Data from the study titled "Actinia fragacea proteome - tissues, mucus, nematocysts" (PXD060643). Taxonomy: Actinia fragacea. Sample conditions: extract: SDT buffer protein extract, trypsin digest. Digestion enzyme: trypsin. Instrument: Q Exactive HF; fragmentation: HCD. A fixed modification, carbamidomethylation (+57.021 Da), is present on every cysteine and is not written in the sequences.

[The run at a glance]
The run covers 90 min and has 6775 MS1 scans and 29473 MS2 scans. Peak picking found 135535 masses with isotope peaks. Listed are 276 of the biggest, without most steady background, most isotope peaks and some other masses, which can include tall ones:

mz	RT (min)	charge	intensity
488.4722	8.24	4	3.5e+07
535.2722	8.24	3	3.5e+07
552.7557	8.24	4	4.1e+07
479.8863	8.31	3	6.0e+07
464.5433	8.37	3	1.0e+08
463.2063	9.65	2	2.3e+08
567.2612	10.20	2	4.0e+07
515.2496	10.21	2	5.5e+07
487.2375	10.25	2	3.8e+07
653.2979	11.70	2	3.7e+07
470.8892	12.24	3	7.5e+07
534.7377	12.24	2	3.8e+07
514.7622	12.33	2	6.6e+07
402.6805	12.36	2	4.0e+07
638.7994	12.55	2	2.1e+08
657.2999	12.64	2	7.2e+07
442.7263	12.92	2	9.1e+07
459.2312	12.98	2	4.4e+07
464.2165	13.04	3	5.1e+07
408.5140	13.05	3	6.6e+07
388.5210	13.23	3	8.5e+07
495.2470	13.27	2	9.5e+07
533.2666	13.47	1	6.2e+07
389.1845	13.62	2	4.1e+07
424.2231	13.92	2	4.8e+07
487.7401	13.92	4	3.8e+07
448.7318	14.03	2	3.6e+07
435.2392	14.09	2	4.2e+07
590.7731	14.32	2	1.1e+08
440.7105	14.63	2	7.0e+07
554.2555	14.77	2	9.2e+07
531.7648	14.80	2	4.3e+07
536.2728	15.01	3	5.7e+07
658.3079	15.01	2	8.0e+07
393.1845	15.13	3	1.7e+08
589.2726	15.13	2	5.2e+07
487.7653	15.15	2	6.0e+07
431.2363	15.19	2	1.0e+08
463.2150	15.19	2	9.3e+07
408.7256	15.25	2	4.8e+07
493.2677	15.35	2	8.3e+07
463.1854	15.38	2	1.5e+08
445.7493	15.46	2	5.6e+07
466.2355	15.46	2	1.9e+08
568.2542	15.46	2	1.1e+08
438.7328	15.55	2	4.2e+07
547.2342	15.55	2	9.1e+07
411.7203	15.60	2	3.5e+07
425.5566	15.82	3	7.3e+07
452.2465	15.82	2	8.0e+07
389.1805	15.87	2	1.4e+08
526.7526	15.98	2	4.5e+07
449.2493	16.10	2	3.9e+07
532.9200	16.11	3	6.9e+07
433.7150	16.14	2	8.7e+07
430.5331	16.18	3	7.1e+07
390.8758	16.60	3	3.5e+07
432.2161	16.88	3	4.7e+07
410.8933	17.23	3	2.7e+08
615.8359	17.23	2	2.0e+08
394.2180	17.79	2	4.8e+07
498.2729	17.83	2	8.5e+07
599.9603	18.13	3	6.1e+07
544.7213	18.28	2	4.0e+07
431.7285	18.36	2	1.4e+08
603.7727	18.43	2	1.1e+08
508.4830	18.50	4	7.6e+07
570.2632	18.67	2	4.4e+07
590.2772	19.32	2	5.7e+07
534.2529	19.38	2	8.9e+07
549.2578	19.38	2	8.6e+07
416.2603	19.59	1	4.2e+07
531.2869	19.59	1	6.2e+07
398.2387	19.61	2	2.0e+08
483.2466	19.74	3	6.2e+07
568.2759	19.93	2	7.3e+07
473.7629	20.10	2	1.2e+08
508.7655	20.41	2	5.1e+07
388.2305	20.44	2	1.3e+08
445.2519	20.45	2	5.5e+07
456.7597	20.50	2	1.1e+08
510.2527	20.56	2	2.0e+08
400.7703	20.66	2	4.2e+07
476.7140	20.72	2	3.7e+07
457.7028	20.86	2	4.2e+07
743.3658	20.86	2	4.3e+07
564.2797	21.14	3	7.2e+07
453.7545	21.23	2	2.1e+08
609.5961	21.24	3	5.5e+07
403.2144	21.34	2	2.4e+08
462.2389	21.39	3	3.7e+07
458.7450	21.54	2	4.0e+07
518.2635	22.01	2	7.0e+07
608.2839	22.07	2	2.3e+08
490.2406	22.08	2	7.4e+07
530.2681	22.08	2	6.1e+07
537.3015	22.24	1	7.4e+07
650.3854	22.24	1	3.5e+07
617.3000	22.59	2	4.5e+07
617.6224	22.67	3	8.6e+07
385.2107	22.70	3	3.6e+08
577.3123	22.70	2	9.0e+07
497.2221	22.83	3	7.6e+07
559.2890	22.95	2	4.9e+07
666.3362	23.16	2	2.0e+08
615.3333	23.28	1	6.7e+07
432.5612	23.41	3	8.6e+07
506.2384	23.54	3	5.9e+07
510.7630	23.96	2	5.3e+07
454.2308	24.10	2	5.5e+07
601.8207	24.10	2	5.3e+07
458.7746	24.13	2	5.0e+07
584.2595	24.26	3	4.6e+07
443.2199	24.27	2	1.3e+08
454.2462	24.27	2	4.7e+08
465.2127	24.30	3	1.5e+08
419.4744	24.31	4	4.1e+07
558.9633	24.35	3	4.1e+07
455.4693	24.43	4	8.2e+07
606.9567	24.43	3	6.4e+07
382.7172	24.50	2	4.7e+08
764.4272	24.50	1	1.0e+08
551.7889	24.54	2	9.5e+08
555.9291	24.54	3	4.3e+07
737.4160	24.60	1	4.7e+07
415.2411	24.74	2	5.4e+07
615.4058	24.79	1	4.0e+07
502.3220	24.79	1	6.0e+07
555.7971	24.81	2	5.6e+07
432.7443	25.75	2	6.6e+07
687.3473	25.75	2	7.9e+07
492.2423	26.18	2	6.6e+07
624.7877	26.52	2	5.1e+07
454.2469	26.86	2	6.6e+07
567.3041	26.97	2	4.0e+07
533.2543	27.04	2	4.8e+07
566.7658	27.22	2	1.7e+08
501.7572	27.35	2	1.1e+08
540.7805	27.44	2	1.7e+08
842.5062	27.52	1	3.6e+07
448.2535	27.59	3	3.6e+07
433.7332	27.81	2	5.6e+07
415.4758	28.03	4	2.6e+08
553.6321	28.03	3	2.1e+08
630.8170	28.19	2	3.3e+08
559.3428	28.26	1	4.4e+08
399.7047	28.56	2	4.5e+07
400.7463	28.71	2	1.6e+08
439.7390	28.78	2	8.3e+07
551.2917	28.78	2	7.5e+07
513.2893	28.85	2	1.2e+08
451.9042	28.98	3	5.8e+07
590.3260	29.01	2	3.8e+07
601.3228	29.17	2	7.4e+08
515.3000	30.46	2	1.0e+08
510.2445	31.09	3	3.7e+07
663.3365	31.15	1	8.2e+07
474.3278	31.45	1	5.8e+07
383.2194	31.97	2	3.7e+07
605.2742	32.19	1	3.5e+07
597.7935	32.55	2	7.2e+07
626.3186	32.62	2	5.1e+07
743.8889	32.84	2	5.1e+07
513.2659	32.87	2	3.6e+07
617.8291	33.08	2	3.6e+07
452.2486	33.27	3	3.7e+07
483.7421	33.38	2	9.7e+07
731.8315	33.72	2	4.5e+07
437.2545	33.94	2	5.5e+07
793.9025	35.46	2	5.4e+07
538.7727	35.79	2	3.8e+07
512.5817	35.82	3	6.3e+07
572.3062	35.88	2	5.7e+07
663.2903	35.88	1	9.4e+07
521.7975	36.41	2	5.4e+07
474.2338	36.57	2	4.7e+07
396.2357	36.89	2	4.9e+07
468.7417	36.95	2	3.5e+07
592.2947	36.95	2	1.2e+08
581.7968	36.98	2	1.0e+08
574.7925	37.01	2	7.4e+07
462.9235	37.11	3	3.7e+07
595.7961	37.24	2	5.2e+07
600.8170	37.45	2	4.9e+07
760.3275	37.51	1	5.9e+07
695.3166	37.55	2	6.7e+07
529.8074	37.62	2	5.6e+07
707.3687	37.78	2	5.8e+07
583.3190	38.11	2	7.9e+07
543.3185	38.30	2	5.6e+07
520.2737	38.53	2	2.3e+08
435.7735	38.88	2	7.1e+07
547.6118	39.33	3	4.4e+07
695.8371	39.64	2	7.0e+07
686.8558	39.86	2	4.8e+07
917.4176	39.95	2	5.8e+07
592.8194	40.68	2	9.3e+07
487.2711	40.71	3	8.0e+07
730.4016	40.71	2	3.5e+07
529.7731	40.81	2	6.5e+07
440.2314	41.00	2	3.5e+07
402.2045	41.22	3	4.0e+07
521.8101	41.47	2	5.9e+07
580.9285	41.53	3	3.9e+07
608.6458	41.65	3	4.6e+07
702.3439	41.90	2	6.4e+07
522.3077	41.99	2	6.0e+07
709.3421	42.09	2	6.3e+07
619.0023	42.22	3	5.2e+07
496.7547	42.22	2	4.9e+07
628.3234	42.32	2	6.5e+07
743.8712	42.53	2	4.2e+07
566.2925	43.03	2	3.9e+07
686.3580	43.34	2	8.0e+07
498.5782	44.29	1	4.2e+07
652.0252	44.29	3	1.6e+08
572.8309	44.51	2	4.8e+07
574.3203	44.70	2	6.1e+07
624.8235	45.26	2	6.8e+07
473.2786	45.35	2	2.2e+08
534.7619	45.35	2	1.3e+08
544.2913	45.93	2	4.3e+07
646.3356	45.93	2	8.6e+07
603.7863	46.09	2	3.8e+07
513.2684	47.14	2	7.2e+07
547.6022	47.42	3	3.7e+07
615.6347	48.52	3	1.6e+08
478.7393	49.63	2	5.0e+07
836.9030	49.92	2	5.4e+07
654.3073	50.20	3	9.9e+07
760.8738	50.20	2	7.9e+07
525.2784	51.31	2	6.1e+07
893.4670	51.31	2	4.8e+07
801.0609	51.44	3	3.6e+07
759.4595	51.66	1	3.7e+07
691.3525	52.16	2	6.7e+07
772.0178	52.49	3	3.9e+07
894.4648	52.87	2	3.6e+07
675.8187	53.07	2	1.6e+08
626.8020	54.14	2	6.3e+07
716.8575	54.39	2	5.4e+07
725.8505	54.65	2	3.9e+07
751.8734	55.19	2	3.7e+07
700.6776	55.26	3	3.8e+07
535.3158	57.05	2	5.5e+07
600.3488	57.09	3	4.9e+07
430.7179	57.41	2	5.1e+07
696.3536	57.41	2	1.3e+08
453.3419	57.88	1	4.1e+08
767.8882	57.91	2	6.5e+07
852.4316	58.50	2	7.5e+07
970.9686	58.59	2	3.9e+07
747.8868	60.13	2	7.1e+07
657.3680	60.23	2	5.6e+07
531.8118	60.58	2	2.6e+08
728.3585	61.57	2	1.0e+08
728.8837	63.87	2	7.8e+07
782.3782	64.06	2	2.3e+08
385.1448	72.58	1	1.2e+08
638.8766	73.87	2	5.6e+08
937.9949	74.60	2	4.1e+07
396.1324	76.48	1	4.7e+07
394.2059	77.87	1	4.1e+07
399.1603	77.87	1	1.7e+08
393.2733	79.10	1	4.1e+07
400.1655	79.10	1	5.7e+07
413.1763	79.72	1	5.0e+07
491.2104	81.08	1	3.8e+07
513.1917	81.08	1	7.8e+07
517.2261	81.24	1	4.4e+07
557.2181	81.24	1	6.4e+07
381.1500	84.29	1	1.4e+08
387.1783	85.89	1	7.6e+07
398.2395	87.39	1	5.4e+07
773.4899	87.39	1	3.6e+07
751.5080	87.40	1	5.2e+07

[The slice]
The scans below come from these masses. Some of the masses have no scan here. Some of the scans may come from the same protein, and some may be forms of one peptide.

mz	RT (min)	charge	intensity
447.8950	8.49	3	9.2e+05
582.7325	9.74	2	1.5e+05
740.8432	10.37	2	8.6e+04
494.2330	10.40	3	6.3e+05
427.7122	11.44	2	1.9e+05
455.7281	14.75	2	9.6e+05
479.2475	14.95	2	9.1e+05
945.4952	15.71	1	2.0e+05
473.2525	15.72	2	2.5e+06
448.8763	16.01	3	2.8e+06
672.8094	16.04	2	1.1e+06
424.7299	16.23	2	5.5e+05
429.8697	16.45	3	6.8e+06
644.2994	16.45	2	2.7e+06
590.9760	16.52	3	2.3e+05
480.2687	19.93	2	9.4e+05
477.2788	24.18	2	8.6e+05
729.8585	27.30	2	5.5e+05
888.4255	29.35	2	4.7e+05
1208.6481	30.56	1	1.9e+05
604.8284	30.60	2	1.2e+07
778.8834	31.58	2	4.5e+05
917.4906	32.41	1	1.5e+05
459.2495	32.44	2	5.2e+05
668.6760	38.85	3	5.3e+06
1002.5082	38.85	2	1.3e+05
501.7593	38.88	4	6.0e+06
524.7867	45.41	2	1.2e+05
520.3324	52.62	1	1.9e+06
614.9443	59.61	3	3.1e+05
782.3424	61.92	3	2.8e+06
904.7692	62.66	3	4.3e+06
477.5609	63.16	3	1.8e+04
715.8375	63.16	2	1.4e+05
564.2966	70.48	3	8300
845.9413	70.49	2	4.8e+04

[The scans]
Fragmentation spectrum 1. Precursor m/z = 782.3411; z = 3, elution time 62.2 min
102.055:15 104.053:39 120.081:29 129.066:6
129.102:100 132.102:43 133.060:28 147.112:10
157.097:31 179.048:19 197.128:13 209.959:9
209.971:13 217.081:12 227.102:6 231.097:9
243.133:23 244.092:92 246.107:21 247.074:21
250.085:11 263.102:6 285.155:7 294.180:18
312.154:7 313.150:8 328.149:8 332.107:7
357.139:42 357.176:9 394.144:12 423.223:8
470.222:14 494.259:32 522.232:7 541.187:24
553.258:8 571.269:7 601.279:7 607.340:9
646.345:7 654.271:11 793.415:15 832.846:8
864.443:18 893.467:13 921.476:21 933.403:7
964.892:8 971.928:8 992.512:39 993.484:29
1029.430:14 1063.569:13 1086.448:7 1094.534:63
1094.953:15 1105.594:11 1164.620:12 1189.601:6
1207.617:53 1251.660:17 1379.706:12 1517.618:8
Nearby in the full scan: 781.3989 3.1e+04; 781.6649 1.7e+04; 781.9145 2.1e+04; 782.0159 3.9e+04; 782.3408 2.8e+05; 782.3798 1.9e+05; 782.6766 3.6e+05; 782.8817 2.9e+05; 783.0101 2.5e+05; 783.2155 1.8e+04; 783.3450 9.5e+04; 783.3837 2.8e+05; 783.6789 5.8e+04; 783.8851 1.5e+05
Ranking:
1) GVMDFFNDDDKKPETDETEI (probable, 90%)
Fragment assignments: 132.102 y(1), 933.403 y(8), 1189.601 y(10), 971.928 y(16)²⁺, 1094.953 y(18)²⁺, 157.097 b(2), 243.133 y(2)-H2O, 1086.448 y(18)-NH3²⁺, 129.102 a(2), 328.149 internal-PET, 394.144 internal-MDF, 102.055 E immonium, 104.053 M immonium, 120.081 F immonium

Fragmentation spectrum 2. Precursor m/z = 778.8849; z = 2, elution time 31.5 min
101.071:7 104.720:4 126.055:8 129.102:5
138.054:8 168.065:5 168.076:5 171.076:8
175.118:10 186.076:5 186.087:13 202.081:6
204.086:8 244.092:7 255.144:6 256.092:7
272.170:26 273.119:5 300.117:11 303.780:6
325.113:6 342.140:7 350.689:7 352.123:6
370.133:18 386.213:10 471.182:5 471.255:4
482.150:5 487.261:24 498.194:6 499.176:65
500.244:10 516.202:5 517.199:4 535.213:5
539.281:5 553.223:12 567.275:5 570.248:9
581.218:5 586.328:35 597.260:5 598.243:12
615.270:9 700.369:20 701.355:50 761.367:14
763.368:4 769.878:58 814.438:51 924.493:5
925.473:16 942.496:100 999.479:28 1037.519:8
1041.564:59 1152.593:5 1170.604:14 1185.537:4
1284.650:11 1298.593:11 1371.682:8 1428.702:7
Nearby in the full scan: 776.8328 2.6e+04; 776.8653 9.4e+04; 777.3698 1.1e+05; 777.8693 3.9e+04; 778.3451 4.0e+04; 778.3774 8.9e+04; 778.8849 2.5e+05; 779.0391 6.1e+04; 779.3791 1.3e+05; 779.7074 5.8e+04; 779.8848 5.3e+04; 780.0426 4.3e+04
Ranking:
1) QGSNEVQLDVTNPR (confident, 99%)
Fragment assignments: 175.118 y(1), 272.170 y(2), 386.213 y(3), 487.261 y(4), 586.328 y(5), 701.355 y(6), 814.438 y(7), 942.496 y(8), 1041.564 y(9), 1170.604 y(10), 1284.650 y(11), 1371.682 y(12), 1428.702 y(13), 186.087 b(2), 273.119 b(3), 516.202 b(5), 615.270 b(6), 255.144 y(2)-NH3, 924.493 y(8)-H2O, 925.473 y(8)-NH3, 1152.593 y(10)-H2O, 168.076 b(2)-H2O, 256.092 b(3)-NH3, 370.133 b(4)-NH3, 498.194 b(5)-H2O, 499.176 b(5)-NH3, 597.260 b(6)-H2O, 598.243 b(6)-NH3, 101.071 a(1), 769.878 precursor-H2O²⁺, 202.081 internal-SN, 244.092 internal-NE

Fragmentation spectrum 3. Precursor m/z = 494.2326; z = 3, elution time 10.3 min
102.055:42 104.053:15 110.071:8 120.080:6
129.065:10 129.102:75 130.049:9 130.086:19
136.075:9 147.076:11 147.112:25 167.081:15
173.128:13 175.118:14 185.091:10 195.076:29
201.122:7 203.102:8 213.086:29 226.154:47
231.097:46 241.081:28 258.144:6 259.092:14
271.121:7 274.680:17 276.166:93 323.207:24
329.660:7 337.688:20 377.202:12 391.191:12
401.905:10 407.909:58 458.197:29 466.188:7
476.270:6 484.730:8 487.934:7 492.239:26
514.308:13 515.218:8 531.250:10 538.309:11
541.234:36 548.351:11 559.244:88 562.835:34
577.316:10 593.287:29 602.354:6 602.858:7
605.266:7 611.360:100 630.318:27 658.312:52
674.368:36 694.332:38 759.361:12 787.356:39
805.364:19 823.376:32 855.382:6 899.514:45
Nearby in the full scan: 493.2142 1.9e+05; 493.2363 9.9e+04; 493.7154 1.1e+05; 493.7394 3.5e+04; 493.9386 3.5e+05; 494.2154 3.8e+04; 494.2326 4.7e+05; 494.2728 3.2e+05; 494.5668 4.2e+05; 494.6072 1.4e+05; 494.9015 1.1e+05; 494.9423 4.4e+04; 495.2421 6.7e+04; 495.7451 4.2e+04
Ranking:
1) RDGETVETTTDTR (confident, 99%)
Fragment assignments: 175.118 y(1), 276.166 y(2), 391.191 y(3), 492.239 y(4), 593.287 y(5), 694.332 y(6), 823.376 y(7), 458.197 b(4), 559.244 b(5), 658.312 b(6), 329.660 b(6)²⁺, 787.356 b(7), 805.364 y(7)-H2O, 541.234 b(5)-H2O, 271.121 b(5)-H2O²⁺, 531.250 a(5), 630.318 a(6), 759.361 a(7), 102.055 E immonium

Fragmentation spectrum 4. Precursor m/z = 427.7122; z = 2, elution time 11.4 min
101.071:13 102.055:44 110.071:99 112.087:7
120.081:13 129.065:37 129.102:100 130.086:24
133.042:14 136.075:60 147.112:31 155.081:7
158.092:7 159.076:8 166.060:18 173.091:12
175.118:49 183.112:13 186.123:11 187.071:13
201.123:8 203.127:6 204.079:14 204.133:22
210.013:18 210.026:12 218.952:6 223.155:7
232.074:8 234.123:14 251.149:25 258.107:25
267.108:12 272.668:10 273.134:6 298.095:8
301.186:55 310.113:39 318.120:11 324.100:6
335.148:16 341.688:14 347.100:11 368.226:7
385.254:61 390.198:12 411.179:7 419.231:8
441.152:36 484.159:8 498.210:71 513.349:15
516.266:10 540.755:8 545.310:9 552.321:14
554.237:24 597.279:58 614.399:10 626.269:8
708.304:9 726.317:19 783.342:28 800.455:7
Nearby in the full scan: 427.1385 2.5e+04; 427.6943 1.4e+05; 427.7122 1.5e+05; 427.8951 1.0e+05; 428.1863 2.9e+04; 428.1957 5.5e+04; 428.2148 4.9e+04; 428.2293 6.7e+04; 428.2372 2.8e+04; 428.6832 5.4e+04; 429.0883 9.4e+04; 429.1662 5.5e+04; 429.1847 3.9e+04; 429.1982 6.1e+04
Ranking:
1) DGHMIPGK (confident, 99%)
Fragment assignments: 147.112 y(1), 204.133 y(2), 301.186 y(3), 545.310 y(5), 341.688 y(6)²⁺, 310.113 b(3), 441.152 b(4), 554.237 b(5), 708.304 b(7), 129.102 y(1)-H2O, 130.086 y(1)-NH3, 186.123 y(2)-H2O, 110.071 H immonium

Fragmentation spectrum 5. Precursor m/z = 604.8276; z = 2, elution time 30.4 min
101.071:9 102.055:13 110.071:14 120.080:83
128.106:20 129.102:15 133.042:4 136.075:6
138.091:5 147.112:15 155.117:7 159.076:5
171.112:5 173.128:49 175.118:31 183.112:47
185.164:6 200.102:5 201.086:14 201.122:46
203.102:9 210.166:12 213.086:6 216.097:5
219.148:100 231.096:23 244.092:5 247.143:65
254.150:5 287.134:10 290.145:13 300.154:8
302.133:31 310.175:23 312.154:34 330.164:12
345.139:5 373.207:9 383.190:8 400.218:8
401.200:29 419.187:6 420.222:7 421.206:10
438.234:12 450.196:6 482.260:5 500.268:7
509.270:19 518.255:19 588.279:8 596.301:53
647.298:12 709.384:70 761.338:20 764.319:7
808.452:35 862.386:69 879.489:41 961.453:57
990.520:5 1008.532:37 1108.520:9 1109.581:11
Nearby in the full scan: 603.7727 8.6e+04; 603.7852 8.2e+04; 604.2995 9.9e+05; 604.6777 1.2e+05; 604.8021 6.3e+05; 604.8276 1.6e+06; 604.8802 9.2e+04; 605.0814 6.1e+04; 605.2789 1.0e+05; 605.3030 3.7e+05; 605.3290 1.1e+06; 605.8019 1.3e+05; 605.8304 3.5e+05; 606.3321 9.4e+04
Ranking:
1) VTEAVLSAQYK (confident, 99%)
Fragment assignments: 147.112 y(1), 310.175 y(2), 438.234 y(3), 509.270 y(4), 596.301 y(5), 709.384 y(6), 808.452 y(7), 879.489 y(8), 1008.532 y(9), 1109.581 y(10), 201.122 b(2), 330.164 b(3), 401.200 b(4), 500.268 b(5), 129.102 y(1)-H2O, 420.222 y(3)-H2O, 421.206 y(3)-NH3, 990.520 y(9)-H2O, 183.112 b(2)-H2O, 312.154 b(3)-H2O, 383.190 b(4)-H2O, 482.260 b(5)-H2O, 173.128 a(2), 373.207 a(4), 159.076 internal-SA, 171.112 internal-AV, 200.102 internal-AQ, 201.086 internal-EA, 203.102 internal-TE-CO, 213.086 internal-TE-H2O, 231.096 internal-TE, 287.134 internal-SAQ, 300.154 internal-EAV, 302.133 internal-TEA, 400.218 internal-LSAQ, 450.196 internal-SAQY, 101.071 Q immonium, 102.055 E immonium, 136.075 Y immonium

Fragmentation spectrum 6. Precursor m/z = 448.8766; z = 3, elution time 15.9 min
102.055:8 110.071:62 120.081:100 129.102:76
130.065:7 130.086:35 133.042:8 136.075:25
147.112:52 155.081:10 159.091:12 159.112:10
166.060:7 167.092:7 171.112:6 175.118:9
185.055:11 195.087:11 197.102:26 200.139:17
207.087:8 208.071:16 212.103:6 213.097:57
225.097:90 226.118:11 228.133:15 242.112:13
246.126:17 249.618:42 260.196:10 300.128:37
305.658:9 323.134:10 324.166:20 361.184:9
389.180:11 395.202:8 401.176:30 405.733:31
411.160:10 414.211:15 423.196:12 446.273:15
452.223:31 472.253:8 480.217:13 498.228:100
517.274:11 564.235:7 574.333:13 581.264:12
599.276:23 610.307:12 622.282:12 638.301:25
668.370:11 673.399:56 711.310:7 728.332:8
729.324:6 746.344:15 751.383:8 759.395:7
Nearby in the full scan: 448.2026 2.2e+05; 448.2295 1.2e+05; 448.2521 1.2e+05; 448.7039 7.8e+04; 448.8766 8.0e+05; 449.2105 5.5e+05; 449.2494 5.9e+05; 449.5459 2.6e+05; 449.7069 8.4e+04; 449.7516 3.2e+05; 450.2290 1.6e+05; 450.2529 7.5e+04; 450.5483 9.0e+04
Ranking:
1) DNKPGSFTPTSHG (confident, 99%)
Fragment assignments: 213.097 y(2), 300.128 y(3), 401.176 y(4), 498.228 y(5), 249.618 y(5)²⁺, 599.276 b(6), 746.344 b(7), 195.087 y(2)-H2O, 480.217 y(5)-H2O, 581.264 b(6)-H2O, 728.332 b(7)-H2O, 729.324 b(7)-NH3, 242.112 internal-PGS, 389.180 internal-PGSF, 423.196 internal-PTSH, 110.071 H immonium, 120.081 F immonium

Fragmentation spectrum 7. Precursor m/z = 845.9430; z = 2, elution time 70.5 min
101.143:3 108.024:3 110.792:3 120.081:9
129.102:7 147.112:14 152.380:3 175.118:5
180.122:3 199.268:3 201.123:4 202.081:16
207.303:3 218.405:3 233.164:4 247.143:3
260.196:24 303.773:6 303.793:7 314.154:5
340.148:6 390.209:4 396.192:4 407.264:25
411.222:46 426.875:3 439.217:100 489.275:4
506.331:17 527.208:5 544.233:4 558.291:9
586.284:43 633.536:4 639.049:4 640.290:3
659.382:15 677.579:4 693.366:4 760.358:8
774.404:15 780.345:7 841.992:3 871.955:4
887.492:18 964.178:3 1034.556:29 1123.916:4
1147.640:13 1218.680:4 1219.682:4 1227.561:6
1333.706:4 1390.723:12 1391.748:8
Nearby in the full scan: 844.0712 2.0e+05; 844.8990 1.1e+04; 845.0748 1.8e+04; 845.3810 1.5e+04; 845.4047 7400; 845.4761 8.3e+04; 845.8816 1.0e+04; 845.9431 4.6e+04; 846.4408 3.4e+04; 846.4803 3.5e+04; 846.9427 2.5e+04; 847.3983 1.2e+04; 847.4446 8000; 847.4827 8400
Ranking:
1) SNVGDALFLDGLVNTR (confident, 99%)
Fragment assignments: 175.118 y(1), 390.209 y(3), 489.275 y(4), 659.382 y(6), 774.404 y(7), 887.492 y(8), 1034.556 y(9), 1147.640 y(10), 1218.680 y(11), 1333.706 y(12), 1390.723 y(13), 202.081 b(2), 544.233 b(6), 527.208 b(6)-NH3, 640.290 b(7)-NH3, 120.081 F immonium, 1219.682 y(11) isotope

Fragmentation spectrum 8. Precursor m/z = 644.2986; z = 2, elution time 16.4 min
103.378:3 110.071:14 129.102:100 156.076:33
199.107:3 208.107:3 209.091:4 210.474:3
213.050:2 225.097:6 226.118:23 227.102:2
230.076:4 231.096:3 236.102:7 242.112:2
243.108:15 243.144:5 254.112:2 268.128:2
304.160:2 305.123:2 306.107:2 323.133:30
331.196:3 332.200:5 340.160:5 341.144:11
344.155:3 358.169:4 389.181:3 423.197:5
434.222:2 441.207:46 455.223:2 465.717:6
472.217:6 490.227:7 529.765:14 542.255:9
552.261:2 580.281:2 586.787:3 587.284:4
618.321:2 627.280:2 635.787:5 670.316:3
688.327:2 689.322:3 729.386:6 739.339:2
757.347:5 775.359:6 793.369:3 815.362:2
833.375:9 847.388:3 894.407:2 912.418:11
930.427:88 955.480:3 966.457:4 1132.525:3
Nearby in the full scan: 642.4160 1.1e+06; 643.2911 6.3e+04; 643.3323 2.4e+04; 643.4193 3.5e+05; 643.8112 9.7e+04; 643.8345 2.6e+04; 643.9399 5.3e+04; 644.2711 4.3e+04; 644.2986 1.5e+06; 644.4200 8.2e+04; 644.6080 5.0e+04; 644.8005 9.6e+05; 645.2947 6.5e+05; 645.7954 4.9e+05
Against scan 6, this peptide measures about 57.03 Da lighter. Shifted by that mass: that scan's y(2) to 156.076 (y(1) here), y(3) to 243.108 (y(2) here), y(4) to 344.155 (y(3) here), y(5) to 441.207 (y(4) here).
Ranking:
1) DNKPGSFTPTSH (confident, 99%)
Fragment assignments: 156.076 y(1), 243.108 y(2), 344.155 y(3), 441.207 y(4), 542.255 y(5), 689.322 y(6), 833.375 y(8), 930.427 y(9), 465.717 y(9)²⁺, 529.765 y(10)²⁺, 586.787 y(11)²⁺, 230.076 b(2), 358.169 b(3), 455.223 b(4), 847.388 b(8), 1132.525 b(11), 225.097 y(2)-H2O, 423.197 y(4)-H2O, 815.362 y(8)-H2O, 912.418 y(9)-H2O, 213.050 b(2)-NH3, 340.160 b(3)-H2O, 341.144 b(3)-NH3, 635.787 precursor-NH3²⁺, 199.107 internal-TP, 242.112 internal-PGS, 243.144 internal-NK, 389.181 internal-PGSF, 490.227 internal-PGSFT, 587.284 internal-PGSFTP, 110.071 H immonium

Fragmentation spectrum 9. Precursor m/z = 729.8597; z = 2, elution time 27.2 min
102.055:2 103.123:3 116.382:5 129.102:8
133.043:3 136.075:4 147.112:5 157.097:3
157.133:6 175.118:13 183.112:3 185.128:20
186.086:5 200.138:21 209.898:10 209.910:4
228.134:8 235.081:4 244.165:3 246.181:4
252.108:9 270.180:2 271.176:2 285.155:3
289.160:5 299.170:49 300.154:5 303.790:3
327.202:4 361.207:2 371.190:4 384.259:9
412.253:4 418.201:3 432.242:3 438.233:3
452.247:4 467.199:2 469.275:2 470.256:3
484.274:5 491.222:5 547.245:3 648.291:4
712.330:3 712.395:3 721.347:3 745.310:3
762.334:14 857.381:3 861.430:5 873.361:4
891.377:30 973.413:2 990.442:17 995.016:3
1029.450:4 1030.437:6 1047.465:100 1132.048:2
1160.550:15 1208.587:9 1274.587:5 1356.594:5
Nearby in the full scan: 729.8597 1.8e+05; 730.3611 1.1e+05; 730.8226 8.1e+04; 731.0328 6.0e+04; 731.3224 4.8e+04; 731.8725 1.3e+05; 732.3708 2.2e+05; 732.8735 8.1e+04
Ranking:
1) LANIGVENTEENR (confident, 99%)
Fragment assignments: 175.118 y(1), 289.160 y(2), 418.201 y(3), 547.245 y(4), 648.291 y(5), 762.334 y(6), 891.377 y(7), 990.442 y(8), 1047.465 y(9), 1160.550 y(10), 1274.587 y(11), 185.128 b(2), 299.170 b(3), 412.253 b(4), 469.275 b(5), 745.310 y(6)-NH3, 873.361 y(7)-H2O, 973.413 y(8)-NH3, 1029.450 y(9)-H2O, 1030.437 y(9)-NH3, 452.247 b(5)-NH3, 157.133 a(2), 271.176 a(3), 384.259 a(4), 721.347 precursor-NH3²⁺, 129.102 internal-GV-CO, 157.097 internal-GV, 186.086 internal-AN, 200.138 internal-NI-CO, 228.134 internal-NI, 270.180 internal-IGV, 285.155 internal-NIG, 102.055 E immonium

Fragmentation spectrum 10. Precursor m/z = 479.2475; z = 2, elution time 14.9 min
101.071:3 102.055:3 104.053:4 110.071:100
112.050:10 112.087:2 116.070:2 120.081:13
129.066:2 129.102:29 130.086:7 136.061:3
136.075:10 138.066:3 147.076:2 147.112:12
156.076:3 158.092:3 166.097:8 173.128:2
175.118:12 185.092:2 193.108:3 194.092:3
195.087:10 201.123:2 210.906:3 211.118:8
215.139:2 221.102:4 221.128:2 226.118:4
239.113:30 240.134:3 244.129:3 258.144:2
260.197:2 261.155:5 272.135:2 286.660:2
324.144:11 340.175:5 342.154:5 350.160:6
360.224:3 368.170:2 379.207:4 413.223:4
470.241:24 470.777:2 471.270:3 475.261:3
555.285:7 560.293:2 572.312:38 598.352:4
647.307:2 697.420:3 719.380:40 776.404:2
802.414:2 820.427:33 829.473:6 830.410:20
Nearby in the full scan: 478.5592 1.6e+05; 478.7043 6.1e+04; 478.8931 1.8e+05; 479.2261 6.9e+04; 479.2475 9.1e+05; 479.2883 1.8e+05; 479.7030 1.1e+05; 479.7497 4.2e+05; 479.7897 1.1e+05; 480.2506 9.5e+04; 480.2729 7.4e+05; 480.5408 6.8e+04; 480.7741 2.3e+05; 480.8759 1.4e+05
Ranking:
1) HTFPSVNR (confident, 99%)
Fragment assignments: 175.118 y(1), 475.261 y(4), 572.312 y(5), 286.660 y(5)²⁺, 719.380 y(6), 820.427 y(7), 239.113 b(2), 158.092 y(1)-NH3, 272.135 y(2)-NH3, 555.285 y(5)-NH3, 802.414 y(7)-H2O, 221.102 b(2)-H2O, 368.170 b(3)-H2O, 211.118 a(2), 470.241 precursor-H2O²⁺, 185.092 internal-PS, 110.071 H immonium, 112.087 R-NH3 immonium, 120.081 F immonium

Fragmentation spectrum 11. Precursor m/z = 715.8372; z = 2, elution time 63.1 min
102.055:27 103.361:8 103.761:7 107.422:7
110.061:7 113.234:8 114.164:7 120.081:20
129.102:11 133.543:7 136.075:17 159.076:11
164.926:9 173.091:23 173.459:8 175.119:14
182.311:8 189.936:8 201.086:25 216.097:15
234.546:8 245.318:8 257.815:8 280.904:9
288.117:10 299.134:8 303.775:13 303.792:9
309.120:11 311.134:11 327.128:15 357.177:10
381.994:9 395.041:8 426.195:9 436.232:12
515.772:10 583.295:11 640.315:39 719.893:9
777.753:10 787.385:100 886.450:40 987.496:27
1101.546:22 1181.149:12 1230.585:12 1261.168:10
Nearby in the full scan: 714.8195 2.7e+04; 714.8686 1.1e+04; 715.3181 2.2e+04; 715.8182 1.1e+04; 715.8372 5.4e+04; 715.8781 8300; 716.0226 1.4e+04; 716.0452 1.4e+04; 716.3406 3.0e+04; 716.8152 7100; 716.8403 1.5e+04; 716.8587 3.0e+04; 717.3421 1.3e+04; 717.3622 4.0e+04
Ranking:
1) AEENTVFGFFNR (confident, 99%)
Fragment assignments: 175.119 y(1), 436.232 y(3), 583.295 y(4), 640.315 y(5), 787.385 y(6), 886.450 y(7), 987.496 y(8), 1101.546 y(9), 1230.585 y(10), 201.086 b(2), 173.091 a(2), 216.097 internal-NT, 102.055 E immonium, 120.081 F immonium

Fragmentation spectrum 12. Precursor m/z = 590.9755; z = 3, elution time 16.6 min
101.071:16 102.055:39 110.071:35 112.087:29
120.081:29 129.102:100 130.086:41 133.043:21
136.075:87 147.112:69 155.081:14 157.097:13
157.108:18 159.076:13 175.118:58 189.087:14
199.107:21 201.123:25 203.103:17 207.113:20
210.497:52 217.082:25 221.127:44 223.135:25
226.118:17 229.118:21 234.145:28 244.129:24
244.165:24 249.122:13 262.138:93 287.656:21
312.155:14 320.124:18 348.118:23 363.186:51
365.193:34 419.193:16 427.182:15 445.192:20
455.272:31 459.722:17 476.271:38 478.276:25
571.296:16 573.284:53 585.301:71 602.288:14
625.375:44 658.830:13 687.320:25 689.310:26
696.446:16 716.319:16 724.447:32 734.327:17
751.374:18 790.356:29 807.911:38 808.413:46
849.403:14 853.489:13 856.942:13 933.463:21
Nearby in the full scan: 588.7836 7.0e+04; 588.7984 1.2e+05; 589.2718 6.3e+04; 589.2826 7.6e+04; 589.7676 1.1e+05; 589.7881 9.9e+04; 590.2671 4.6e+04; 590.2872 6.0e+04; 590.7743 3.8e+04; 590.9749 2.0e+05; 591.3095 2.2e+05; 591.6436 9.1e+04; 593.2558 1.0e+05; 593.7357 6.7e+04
Ranking:
1) RLANIGVENTEENRR (confident, 99%)
Fragment assignments: 175.118 y(1), 223.135 y(3)²⁺, 287.656 y(4)²⁺, 459.722 y(7)²⁺, 602.288 y(10)²⁺, 658.830 y(11)²⁺, 751.374 y(13)²⁺, 807.911 y(14)²⁺, 455.272 b(4), 625.375 b(6), 724.447 b(7), 853.489 b(8), 157.108 y(1)-H2O, 696.446 a(7), 585.301 precursor-NH3³⁺, 102.055 E immonium, 112.087 R-NH3 immonium, 808.413 y(14)²⁺ isotope

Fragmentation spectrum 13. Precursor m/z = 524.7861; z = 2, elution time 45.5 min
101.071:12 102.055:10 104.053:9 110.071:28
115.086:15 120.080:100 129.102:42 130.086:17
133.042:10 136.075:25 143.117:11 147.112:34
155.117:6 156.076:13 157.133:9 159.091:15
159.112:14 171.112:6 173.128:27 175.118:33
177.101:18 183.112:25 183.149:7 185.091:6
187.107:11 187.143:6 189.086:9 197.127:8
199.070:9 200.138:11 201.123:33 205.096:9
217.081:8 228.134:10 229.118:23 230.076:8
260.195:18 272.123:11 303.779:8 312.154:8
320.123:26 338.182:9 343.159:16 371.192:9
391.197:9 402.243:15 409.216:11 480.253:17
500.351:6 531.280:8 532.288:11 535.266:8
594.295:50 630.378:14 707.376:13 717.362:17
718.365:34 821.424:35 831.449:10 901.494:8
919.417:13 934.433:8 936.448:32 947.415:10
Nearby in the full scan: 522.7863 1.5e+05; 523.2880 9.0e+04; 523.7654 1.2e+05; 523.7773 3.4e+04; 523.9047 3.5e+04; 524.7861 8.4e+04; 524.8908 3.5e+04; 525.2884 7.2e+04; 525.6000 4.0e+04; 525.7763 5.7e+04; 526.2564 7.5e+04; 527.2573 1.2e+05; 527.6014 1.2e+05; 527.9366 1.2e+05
Ranking:
1) FGDVVGVDIK (confident, 99%)
Fragment assignments: 147.112 y(1), 260.195 y(2), 630.378 y(6), 901.494 y(9), 205.096 b(2), 320.123 b(3), 129.102 y(1)-H2O, 130.086 y(1)-NH3, 177.101 a(2), 272.123 internal-GDV, 371.192 internal-GDVV, 120.080 F immonium

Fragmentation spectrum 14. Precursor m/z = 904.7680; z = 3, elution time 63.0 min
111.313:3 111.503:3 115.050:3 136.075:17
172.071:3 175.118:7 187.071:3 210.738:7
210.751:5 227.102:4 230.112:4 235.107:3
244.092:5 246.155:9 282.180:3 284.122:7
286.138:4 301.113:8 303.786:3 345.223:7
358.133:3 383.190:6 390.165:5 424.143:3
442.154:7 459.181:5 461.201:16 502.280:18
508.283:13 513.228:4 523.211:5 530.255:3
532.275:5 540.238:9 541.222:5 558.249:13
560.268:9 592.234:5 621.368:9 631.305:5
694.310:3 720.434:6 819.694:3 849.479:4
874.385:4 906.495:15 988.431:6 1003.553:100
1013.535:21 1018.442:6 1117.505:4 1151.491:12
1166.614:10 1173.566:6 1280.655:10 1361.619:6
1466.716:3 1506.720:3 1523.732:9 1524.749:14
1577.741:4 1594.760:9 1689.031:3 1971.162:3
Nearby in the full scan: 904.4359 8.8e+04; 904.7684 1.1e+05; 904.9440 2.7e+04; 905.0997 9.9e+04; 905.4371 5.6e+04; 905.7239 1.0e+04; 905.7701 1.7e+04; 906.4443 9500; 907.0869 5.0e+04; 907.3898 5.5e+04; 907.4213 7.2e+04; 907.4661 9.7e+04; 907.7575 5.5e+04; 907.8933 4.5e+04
Ranking:
1) ASN[Deamidated]GQVPEYAVAGGENYPGEVLYVAR at M+1 (probable, 90%)
Fragment assignments: 175.118 y(1), 246.155 y(2), 345.223 y(3), 508.283 y(4), 621.368 y(5), 720.434 y(6), 849.479 y(7), 906.495 y(8), 1003.553 y(9), 502.280 y(9)²⁺, 1166.614 y(10), 1280.655 y(11), 1466.716 y(13), 1523.732 y(14), 1594.760 y(15), 459.181 b(5), 558.249 b(6), 1018.442 b(10), 1117.505 b(11), 1506.720 y(14)-NH3, 1577.741 y(15)-NH3, 442.154 b(5)-NH3, 540.238 b(6)-H2O, 541.222 b(6)-NH3, 530.255 a(6), 115.050 internal-GG, 187.071 internal-GE, 227.102 internal-PE, 235.107 internal-YA, 244.092 internal-EN, 284.122 internal-PGE, 286.138 internal-GEV, 301.113 internal-N[Deamidated]GQ, 358.133 internal-GGEN, 383.190 internal-PGEV, 390.165 internal-PEY, 461.201 internal-PEYA, 560.268 internal-PEYAV, 631.305 internal-PEYAVA, 136.075 Y immonium, 1524.749 y(14) isotope

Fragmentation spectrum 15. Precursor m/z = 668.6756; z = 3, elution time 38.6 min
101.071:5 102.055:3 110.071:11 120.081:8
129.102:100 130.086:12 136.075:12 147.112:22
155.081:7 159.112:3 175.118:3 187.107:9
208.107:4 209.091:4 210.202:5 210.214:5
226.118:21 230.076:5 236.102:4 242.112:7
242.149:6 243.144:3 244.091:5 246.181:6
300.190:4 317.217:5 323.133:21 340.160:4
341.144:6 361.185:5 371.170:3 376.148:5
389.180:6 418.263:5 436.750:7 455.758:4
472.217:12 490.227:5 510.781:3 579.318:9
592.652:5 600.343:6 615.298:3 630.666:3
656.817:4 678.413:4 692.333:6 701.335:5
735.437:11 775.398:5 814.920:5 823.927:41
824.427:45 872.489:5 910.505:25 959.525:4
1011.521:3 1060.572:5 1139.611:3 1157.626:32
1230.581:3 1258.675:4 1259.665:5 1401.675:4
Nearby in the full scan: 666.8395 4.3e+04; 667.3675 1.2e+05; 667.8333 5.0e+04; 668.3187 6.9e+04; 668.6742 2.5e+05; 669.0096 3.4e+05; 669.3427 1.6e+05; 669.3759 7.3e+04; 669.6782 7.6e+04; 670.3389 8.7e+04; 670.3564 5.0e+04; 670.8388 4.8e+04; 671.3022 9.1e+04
Against scan 6, the neutral mass is about 659.40 Da heavier. Moved by the same mass, divided by the ion's charge: scan 6's y(2) to 872.489 (y(8) here), y(3) to 959.525 (y(9) here), y(4) to 1060.572 (y(10) here), y(5) to 1157.626 (y(11) here), y(5)²⁺ to 579.318 (y(11)²⁺ here).
Ranking:
1) DNKPGSFTPTSHGFLTAVK (confident, 99%)
Fragment assignments: 147.112 y(1), 246.181 y(2), 317.217 y(3), 159.112 y(3)²⁺, 418.263 y(4), 678.413 y(6), 735.437 y(7), 872.489 y(8), 436.750 y(8)²⁺, 959.525 y(9), 1060.572 y(10), 1157.626 y(11), 579.318 y(11)²⁺, 1258.675 y(12), 775.398 y(15)²⁺, 823.927 y(16)²⁺, 230.076 b(2), 129.102 y(1)-H2O, 130.086 y(1)-NH3, 300.190 y(3)-NH3, 1139.611 y(11)-H2O, 814.920 y(16)-H2O²⁺, 340.160 b(3)-H2O, 341.144 b(3)-NH3, 242.112 internal-PGS, 389.180 internal-PGSF, 490.227 internal-PGSFT, 110.071 H immonium, 120.081 F immonium, 824.427 y(16)²⁺ isotope

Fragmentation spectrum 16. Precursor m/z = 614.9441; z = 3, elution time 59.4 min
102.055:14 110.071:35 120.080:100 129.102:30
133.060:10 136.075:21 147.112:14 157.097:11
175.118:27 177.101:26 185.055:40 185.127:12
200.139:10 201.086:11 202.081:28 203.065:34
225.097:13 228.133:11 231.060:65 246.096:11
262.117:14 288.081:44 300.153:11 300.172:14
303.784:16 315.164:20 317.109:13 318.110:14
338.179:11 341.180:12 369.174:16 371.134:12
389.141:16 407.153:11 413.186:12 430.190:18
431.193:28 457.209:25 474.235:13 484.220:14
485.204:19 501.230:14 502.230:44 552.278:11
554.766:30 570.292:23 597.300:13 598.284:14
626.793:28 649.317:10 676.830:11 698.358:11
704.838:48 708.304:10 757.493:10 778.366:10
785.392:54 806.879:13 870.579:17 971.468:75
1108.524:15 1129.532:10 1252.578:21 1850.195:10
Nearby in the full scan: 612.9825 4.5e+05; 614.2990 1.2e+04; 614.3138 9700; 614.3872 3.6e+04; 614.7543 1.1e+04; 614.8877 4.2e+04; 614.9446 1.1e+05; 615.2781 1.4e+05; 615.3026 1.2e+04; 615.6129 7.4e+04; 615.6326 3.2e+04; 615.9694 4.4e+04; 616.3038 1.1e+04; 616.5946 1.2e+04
Ranking:
1) DDGFGVGSHWSNFVYR (confident, 99%)
Fragment assignments: 175.118 y(1), 338.179 y(2), 698.358 y(5), 785.392 y(6), 971.468 y(7), 1108.524 y(8), 554.766 y(8)²⁺, 598.284 y(9)²⁺, 1252.578 y(10), 626.793 y(10)²⁺, 704.838 y(12)²⁺, 778.366 y(13)²⁺, 806.879 y(14)²⁺, 231.060 b(2), 288.081 b(3), 203.065 a(2), 129.102 internal-GV-CO, 157.097 internal-GV, 202.081 internal-SN, 225.097 internal-SH, 262.117 internal-NF, 110.071 H immonium, 120.080 F immonium, 136.075 Y immonium

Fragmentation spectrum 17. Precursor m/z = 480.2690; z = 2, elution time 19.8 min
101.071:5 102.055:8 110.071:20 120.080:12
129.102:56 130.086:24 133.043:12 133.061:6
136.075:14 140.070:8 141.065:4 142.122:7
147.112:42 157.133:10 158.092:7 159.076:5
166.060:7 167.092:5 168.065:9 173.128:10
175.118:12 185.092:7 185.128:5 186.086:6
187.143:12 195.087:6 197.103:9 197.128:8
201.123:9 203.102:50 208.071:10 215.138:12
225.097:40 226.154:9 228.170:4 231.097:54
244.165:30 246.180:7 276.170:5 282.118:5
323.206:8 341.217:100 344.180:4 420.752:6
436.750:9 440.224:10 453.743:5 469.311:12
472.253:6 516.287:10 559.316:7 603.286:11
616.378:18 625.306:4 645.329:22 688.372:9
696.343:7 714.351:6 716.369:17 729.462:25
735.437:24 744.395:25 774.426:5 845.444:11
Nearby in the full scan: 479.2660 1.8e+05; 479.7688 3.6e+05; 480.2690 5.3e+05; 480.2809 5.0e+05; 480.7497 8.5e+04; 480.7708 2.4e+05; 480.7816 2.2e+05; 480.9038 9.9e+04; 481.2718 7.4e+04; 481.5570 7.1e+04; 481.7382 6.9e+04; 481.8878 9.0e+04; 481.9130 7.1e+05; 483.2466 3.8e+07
Compared with scan 15, this peptide measures about 1044.48 Da lighter. Shared peaks include that scan's y(1), y(2), y(7) and y(8)²⁺.
Ranking:
1) SHGFLTAVK (confident, 99%)
Fragment assignments: 147.112 y(1), 246.180 y(2), 735.437 y(7), 436.750 y(8)²⁺, 225.097 b(2), 282.118 b(3), 714.351 b(7), 129.102 y(1)-H2O, 130.086 y(1)-NH3, 228.170 y(2)-H2O, 201.123 y(4)-NH3²⁺, 625.306 b(6)-H2O, 696.343 b(7)-H2O, 197.103 a(2), 110.071 H immonium, 120.080 F immonium

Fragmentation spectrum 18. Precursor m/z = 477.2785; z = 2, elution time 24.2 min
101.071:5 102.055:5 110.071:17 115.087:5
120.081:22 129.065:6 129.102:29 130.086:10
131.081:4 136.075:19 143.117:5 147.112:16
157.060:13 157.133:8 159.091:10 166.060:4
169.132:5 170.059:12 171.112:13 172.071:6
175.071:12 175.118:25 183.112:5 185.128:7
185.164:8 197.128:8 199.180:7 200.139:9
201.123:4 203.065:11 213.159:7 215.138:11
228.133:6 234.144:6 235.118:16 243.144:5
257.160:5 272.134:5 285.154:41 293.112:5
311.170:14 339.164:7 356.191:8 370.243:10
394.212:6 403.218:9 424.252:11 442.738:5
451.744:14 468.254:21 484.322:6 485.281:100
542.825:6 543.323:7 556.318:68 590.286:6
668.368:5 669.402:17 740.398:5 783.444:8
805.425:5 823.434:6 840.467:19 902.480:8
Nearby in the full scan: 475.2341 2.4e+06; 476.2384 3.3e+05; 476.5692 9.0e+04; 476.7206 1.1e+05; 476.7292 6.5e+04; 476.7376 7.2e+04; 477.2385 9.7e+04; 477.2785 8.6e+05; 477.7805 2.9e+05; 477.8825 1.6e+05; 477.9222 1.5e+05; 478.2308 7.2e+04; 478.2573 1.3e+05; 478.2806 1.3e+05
Ranking:
1) LGNLAPVNR (confident, 99%)
Fragment assignments: 175.118 y(1), 485.281 y(4), 243.144 y(4)²⁺, 556.318 y(5), 669.402 y(6), 783.444 y(7), 840.467 y(8), 171.112 b(2), 285.154 b(3), 272.134 y(2)-NH3, 468.254 y(4)-NH3, 823.434 y(8)-NH3, 143.117 a(2), 257.160 a(3), 157.133 internal-LA-CO, 169.132 internal-PV-CO, 172.071 internal-GN, 185.128 internal-LA, 197.128 internal-PV, 200.139 internal-NL-CO, 228.133 internal-NL, 311.170 internal-PVN, 356.191 internal-GNLA

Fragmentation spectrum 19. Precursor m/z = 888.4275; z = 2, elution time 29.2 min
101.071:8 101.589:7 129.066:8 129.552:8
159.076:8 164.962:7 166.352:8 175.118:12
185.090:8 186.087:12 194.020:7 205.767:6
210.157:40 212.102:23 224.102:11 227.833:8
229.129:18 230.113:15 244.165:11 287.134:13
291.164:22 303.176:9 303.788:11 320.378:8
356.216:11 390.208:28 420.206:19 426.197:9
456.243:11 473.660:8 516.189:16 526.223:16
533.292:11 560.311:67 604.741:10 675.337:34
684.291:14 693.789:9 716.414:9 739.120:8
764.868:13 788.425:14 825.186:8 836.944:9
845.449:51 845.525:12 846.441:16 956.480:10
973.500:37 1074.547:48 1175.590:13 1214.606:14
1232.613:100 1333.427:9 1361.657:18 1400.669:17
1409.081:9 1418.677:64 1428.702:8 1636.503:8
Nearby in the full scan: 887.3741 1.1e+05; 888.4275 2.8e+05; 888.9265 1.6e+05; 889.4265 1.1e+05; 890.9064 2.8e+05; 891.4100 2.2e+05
Ranking:
1) AGTQGEGTTQGLDGLSQR (confident, 99%)
Fragment assignments: 175.118 y(1), 303.176 y(2), 390.208 y(3), 560.311 y(5), 675.337 y(6), 788.425 y(7), 845.449 y(8), 973.500 y(9), 1074.547 y(10), 1175.590 y(11), 1232.613 y(12), 1361.657 y(13), 1418.677 y(14), 129.066 b(2), 230.113 b(3), 956.480 y(9)-NH3, 1214.606 y(12)-H2O, 1400.669 y(14)-H2O, 764.868 y(15)-H2O²⁺, 212.102 b(3)-H2O, 526.223 b(6)-H2O, 684.291 b(8)-H2O, 101.071 a(2), 159.076 internal-GT, 186.087 internal-QG, 287.134 internal-GTQ

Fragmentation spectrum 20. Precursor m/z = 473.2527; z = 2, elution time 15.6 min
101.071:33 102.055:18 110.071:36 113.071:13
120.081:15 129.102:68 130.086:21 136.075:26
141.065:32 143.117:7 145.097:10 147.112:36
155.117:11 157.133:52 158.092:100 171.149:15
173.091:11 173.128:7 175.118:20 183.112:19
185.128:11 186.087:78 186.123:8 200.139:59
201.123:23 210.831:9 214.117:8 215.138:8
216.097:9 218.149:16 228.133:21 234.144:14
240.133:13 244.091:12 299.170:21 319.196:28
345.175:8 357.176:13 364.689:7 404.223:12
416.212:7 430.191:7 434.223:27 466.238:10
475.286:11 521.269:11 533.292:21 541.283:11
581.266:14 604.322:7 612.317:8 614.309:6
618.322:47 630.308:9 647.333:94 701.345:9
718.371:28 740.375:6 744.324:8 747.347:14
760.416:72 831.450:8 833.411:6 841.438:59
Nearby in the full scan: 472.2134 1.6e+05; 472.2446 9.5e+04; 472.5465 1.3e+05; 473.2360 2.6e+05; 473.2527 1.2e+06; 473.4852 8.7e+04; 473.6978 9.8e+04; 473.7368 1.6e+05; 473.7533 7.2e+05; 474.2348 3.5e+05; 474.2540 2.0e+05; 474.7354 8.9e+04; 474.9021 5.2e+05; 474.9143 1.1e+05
Ranking:
1) NAINVDTAK (confident, 99%)
Fragment assignments: 147.112 y(1), 218.149 y(2), 319.196 y(3), 434.223 y(4), 533.292 y(5), 647.333 y(6), 760.416 y(7), 831.450 y(8), 186.087 b(2), 299.170 b(3), 129.102 y(1)-H2O, 130.086 y(1)-NH3, 200.139 y(2)-H2O, 201.123 y(2)-NH3, 416.212 y(4)-H2O, 630.308 y(6)-NH3, 158.092 a(2), 430.191 internal-NVDT

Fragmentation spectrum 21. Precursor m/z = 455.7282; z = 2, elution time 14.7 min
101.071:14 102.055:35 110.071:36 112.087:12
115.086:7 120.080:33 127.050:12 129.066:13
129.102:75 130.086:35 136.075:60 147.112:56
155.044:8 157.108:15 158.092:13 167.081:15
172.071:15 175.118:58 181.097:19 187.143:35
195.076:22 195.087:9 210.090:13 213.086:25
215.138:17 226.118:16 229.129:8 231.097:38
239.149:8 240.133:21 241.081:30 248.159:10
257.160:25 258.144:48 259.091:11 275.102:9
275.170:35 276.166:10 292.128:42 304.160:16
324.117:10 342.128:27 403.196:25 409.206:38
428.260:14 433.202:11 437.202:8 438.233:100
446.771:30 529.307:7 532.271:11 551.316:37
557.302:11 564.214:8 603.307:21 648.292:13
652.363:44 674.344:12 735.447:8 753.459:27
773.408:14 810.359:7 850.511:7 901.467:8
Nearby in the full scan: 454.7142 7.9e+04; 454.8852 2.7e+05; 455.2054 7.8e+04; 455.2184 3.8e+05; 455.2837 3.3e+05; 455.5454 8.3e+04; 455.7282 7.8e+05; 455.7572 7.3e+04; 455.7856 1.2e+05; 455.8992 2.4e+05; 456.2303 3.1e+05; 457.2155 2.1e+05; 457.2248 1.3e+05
Ranking:
1) EETLYQK (confident, 99%)
Fragment assignments: 147.112 y(1), 275.170 y(2), 438.233 y(3), 551.316 y(4), 652.363 y(5), 259.091 b(2), 129.102 y(1)-H2O, 130.086 y(1)-NH3, 257.160 y(2)-H2O, 258.144 y(2)-NH3, 241.081 b(2)-H2O, 342.128 b(3)-H2O, 102.055 a(1), 231.097 a(2), 101.071 Q immonium, 136.075 Y immonium

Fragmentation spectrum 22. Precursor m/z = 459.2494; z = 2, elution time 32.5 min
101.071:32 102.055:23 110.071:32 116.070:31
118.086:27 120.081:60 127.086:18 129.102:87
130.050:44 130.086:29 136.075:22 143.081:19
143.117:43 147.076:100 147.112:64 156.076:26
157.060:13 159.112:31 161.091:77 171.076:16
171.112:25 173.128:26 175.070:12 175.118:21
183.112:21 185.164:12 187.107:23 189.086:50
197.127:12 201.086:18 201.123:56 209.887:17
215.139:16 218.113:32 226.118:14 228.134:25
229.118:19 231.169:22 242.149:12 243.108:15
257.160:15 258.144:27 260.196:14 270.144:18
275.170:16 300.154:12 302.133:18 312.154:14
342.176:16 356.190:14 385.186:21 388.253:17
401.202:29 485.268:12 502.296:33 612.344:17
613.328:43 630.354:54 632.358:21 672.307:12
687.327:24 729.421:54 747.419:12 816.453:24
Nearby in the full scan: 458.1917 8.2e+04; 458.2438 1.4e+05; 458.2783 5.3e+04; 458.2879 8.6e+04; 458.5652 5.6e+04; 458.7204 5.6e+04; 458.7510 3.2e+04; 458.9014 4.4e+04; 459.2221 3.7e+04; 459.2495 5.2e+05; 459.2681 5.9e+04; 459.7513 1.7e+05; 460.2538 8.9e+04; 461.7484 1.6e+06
Against scan 5, the neutral mass is about 291.16 Da lighter. The peaks in common include scan 5's b(2) and b(4). Shifted by that mass: scan 5's y(3) to 147.076 (y(1) here), y(4) to 218.113 (y(2) here).
Ranking:
1) VTEAVLSAQ (confident, 98%)
Fragment assignments: 147.076 y(1), 218.113 y(2), 201.123 b(2), 401.202 b(4), 130.050 y(1)-NH3, 201.086 y(2)-NH3, 183.112 b(2)-H2O, 312.154 b(3)-H2O, 173.128 a(2), 101.071 Q immonium, 102.055 E immonium

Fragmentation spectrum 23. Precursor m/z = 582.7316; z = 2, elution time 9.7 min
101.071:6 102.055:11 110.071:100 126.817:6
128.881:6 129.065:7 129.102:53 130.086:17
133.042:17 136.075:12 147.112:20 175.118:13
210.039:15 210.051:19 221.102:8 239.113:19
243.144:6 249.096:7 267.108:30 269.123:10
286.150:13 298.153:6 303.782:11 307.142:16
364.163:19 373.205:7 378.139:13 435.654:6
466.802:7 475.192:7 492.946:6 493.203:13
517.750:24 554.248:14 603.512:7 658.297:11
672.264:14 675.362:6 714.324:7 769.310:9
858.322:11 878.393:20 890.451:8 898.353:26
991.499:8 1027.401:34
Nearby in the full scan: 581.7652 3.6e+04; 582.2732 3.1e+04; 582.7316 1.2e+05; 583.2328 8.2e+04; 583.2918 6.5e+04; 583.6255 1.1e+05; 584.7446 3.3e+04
Ranking:
1) HEEFEEGCK (confident, 99%)
Fragment assignments: 147.112 y(1), 307.142 y(2), 364.163 y(3), 493.203 y(4), 769.310 y(6), 898.353 y(7), 1027.401 y(8), 267.108 b(2), 672.264 b(5), 858.322 b(7), 129.102 y(1)-H2O, 130.086 y(1)-NH3, 475.192 y(4)-H2O, 249.096 b(2)-H2O, 378.139 b(3)-H2O, 239.113 a(2), 102.055 E immonium, 110.071 H immonium, 133.042 C(cam) immonium

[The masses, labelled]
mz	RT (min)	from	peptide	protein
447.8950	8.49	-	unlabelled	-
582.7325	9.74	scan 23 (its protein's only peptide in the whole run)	HEEFEEGCK	Glyoxalase domain-containing protein 4-like (A0A6P8HPE6) (rests on one peptide)
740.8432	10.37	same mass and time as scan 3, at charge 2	RDGETVETTTDTR	Ankyrin-3-like (A0A6P8H994)
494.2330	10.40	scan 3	RDGETVETTTDTR	Ankyrin-3-like (A0A6P8H994)
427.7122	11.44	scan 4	DGHMIPGK	Natterin-4-like (A0A6P8IY19)
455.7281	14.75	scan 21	EETLYQK	Fructose-bisphosphate aldolase (A0A6P8H7K2)
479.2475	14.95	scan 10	HTFPSVNR	glutamyl aminopeptidase (A0A6P8I8R5)
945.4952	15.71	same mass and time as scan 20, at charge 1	NAINVDTAK	Uncharacterized protein LOC116295133 (A0A6P8I1G1)
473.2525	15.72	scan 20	NAINVDTAK	Uncharacterized protein LOC116295133 (A0A6P8I1G1)
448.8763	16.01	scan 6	DNKPGSFTPTSHG	Uncharacterized protein LOC116294986 (A0A6P8HTI4)
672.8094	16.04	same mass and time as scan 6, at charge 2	DNKPGSFTPTSHG	Uncharacterized protein LOC116294986 (A0A6P8HTI4)
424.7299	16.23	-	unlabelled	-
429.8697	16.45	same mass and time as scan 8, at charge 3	DNKPGSFTPTSH	Uncharacterized protein LOC116294986 (A0A6P8HTI4)
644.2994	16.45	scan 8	DNKPGSFTPTSH	Uncharacterized protein LOC116294986 (A0A6P8HTI4)
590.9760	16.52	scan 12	RLANIGVENTEENRR	Fructose-bisphosphate aldolase (A0A6P8H7K2)
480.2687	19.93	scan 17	SHGFLTAVK	Uncharacterized protein LOC116294986 (A0A6P8HTI4)
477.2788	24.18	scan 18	LGNLAPVNR	Ankyrin-3-like (A0A6P8H994)
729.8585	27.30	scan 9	LANIGVENTEENR	Fructose-bisphosphate aldolase (A0A6P8H7K2)
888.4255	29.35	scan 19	AGTQGEGTTQGLDGLSQR	Fructose-bisphosphate aldolase (A0A6P8H7K2)
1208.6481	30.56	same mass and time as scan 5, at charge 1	VTEAVLSAQYK	Fructose-bisphosphate aldolase (A0A6P8H7K2)
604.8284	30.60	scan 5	VTEAVLSAQYK	Fructose-bisphosphate aldolase (A0A6P8H7K2)
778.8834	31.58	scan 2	QGSNEVQLDVTNPR	Fasciclin-2-like isoform X1 (A0A6P8ILU3)
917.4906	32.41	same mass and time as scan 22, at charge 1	VTEAVLSAQ	Fructose-bisphosphate aldolase (A0A6P8H7K2)
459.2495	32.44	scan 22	VTEAVLSAQ	Fructose-bisphosphate aldolase (A0A6P8H7K2)
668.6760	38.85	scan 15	DNKPGSFTPTSHGFLTAVK	Uncharacterized protein LOC116294986 (A0A6P8HTI4)
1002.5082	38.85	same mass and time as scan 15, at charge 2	DNKPGSFTPTSHGFLTAVK	Uncharacterized protein LOC116294986 (A0A6P8HTI4)
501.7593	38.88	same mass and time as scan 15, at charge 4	DNKPGSFTPTSHGFLTAVK	Uncharacterized protein LOC116294986 (A0A6P8HTI4)
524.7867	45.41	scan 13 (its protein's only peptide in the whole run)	FGDVVGVDIK	Heterogeneous nuclear ribonucleoprotein D-like isoform X1 (A0A6P8HNI8) (rests on one peptide)
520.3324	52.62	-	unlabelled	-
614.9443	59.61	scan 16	DDGFGVGSHWSNFVYR	Uncharacterized protein LOC116289070 (A0A6P8H8J2)
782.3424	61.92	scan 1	GVMDFFNDDDKKPETDETEI	Ankyrin-3-like (A0A6P8H994)
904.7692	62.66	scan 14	ASN[Deamidated]GQVPEYAVAGGENYPGEVLYVAR at M+1	Natterin-4-like (A0A6P8IY19)
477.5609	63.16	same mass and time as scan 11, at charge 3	AEENTVFGFFNR	Uncharacterized protein LOC116295133 (A0A6P8I1G1)
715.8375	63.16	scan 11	AEENTVFGFFNR	Uncharacterized protein LOC116295133 (A0A6P8I1G1)
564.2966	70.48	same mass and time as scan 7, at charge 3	SNVGDALFLDGLVNTR	glutamyl aminopeptidase (A0A6P8I8R5)
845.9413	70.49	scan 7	SNVGDALFLDGLVNTR	glutamyl aminopeptidase (A0A6P8I8R5)

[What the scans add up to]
- Scans 1, 3 and 18: 3 peptides of Ankyrin-3-like (LOC116290152, A0A6P8H994, Actinia tenebrosa). These scans cover residues 1336-1344, 1574-1586 and 1608-1627 of its 1627 residues.
- Scans 4 and 14: 2 peptides of Natterin-4-like (LOC116306141, A0A6P8IY19, Actinia tenebrosa). These scans cover residues 32-57 and 136-143 of its 204 residues.
- Scans 5, 9, 12, 19, 21 and 22: 6 peptides of Fructose-bisphosphate aldolase (LOC116288771, A0A6P8H7K2, Actinia tenebrosa). These scans cover residues 40-54, 78-84, 114-131 and 202-212 of its 359 residues.
- Scans 6, 8, 15 and 17: 4 peptides of Uncharacterized protein LOC116294986 (LOC116294986, A0A6P8HTI4, Actinia tenebrosa). These scans cover residues 44-62 of its 187 residues.
- Scans 7 and 10: 2 peptides of glutamyl aminopeptidase (LOC116299877, A0A6P8I8R5, Actinia tenebrosa). These scans cover residues 473-488 and 519-526 of its 1005 residues.
- Scans 11 and 20: 2 peptides of Uncharacterized protein LOC116295133 (LOC116295133, A0A6P8I1G1, Actinia tenebrosa). These scans cover residues 50-58 and 151-162 of its 294 residues.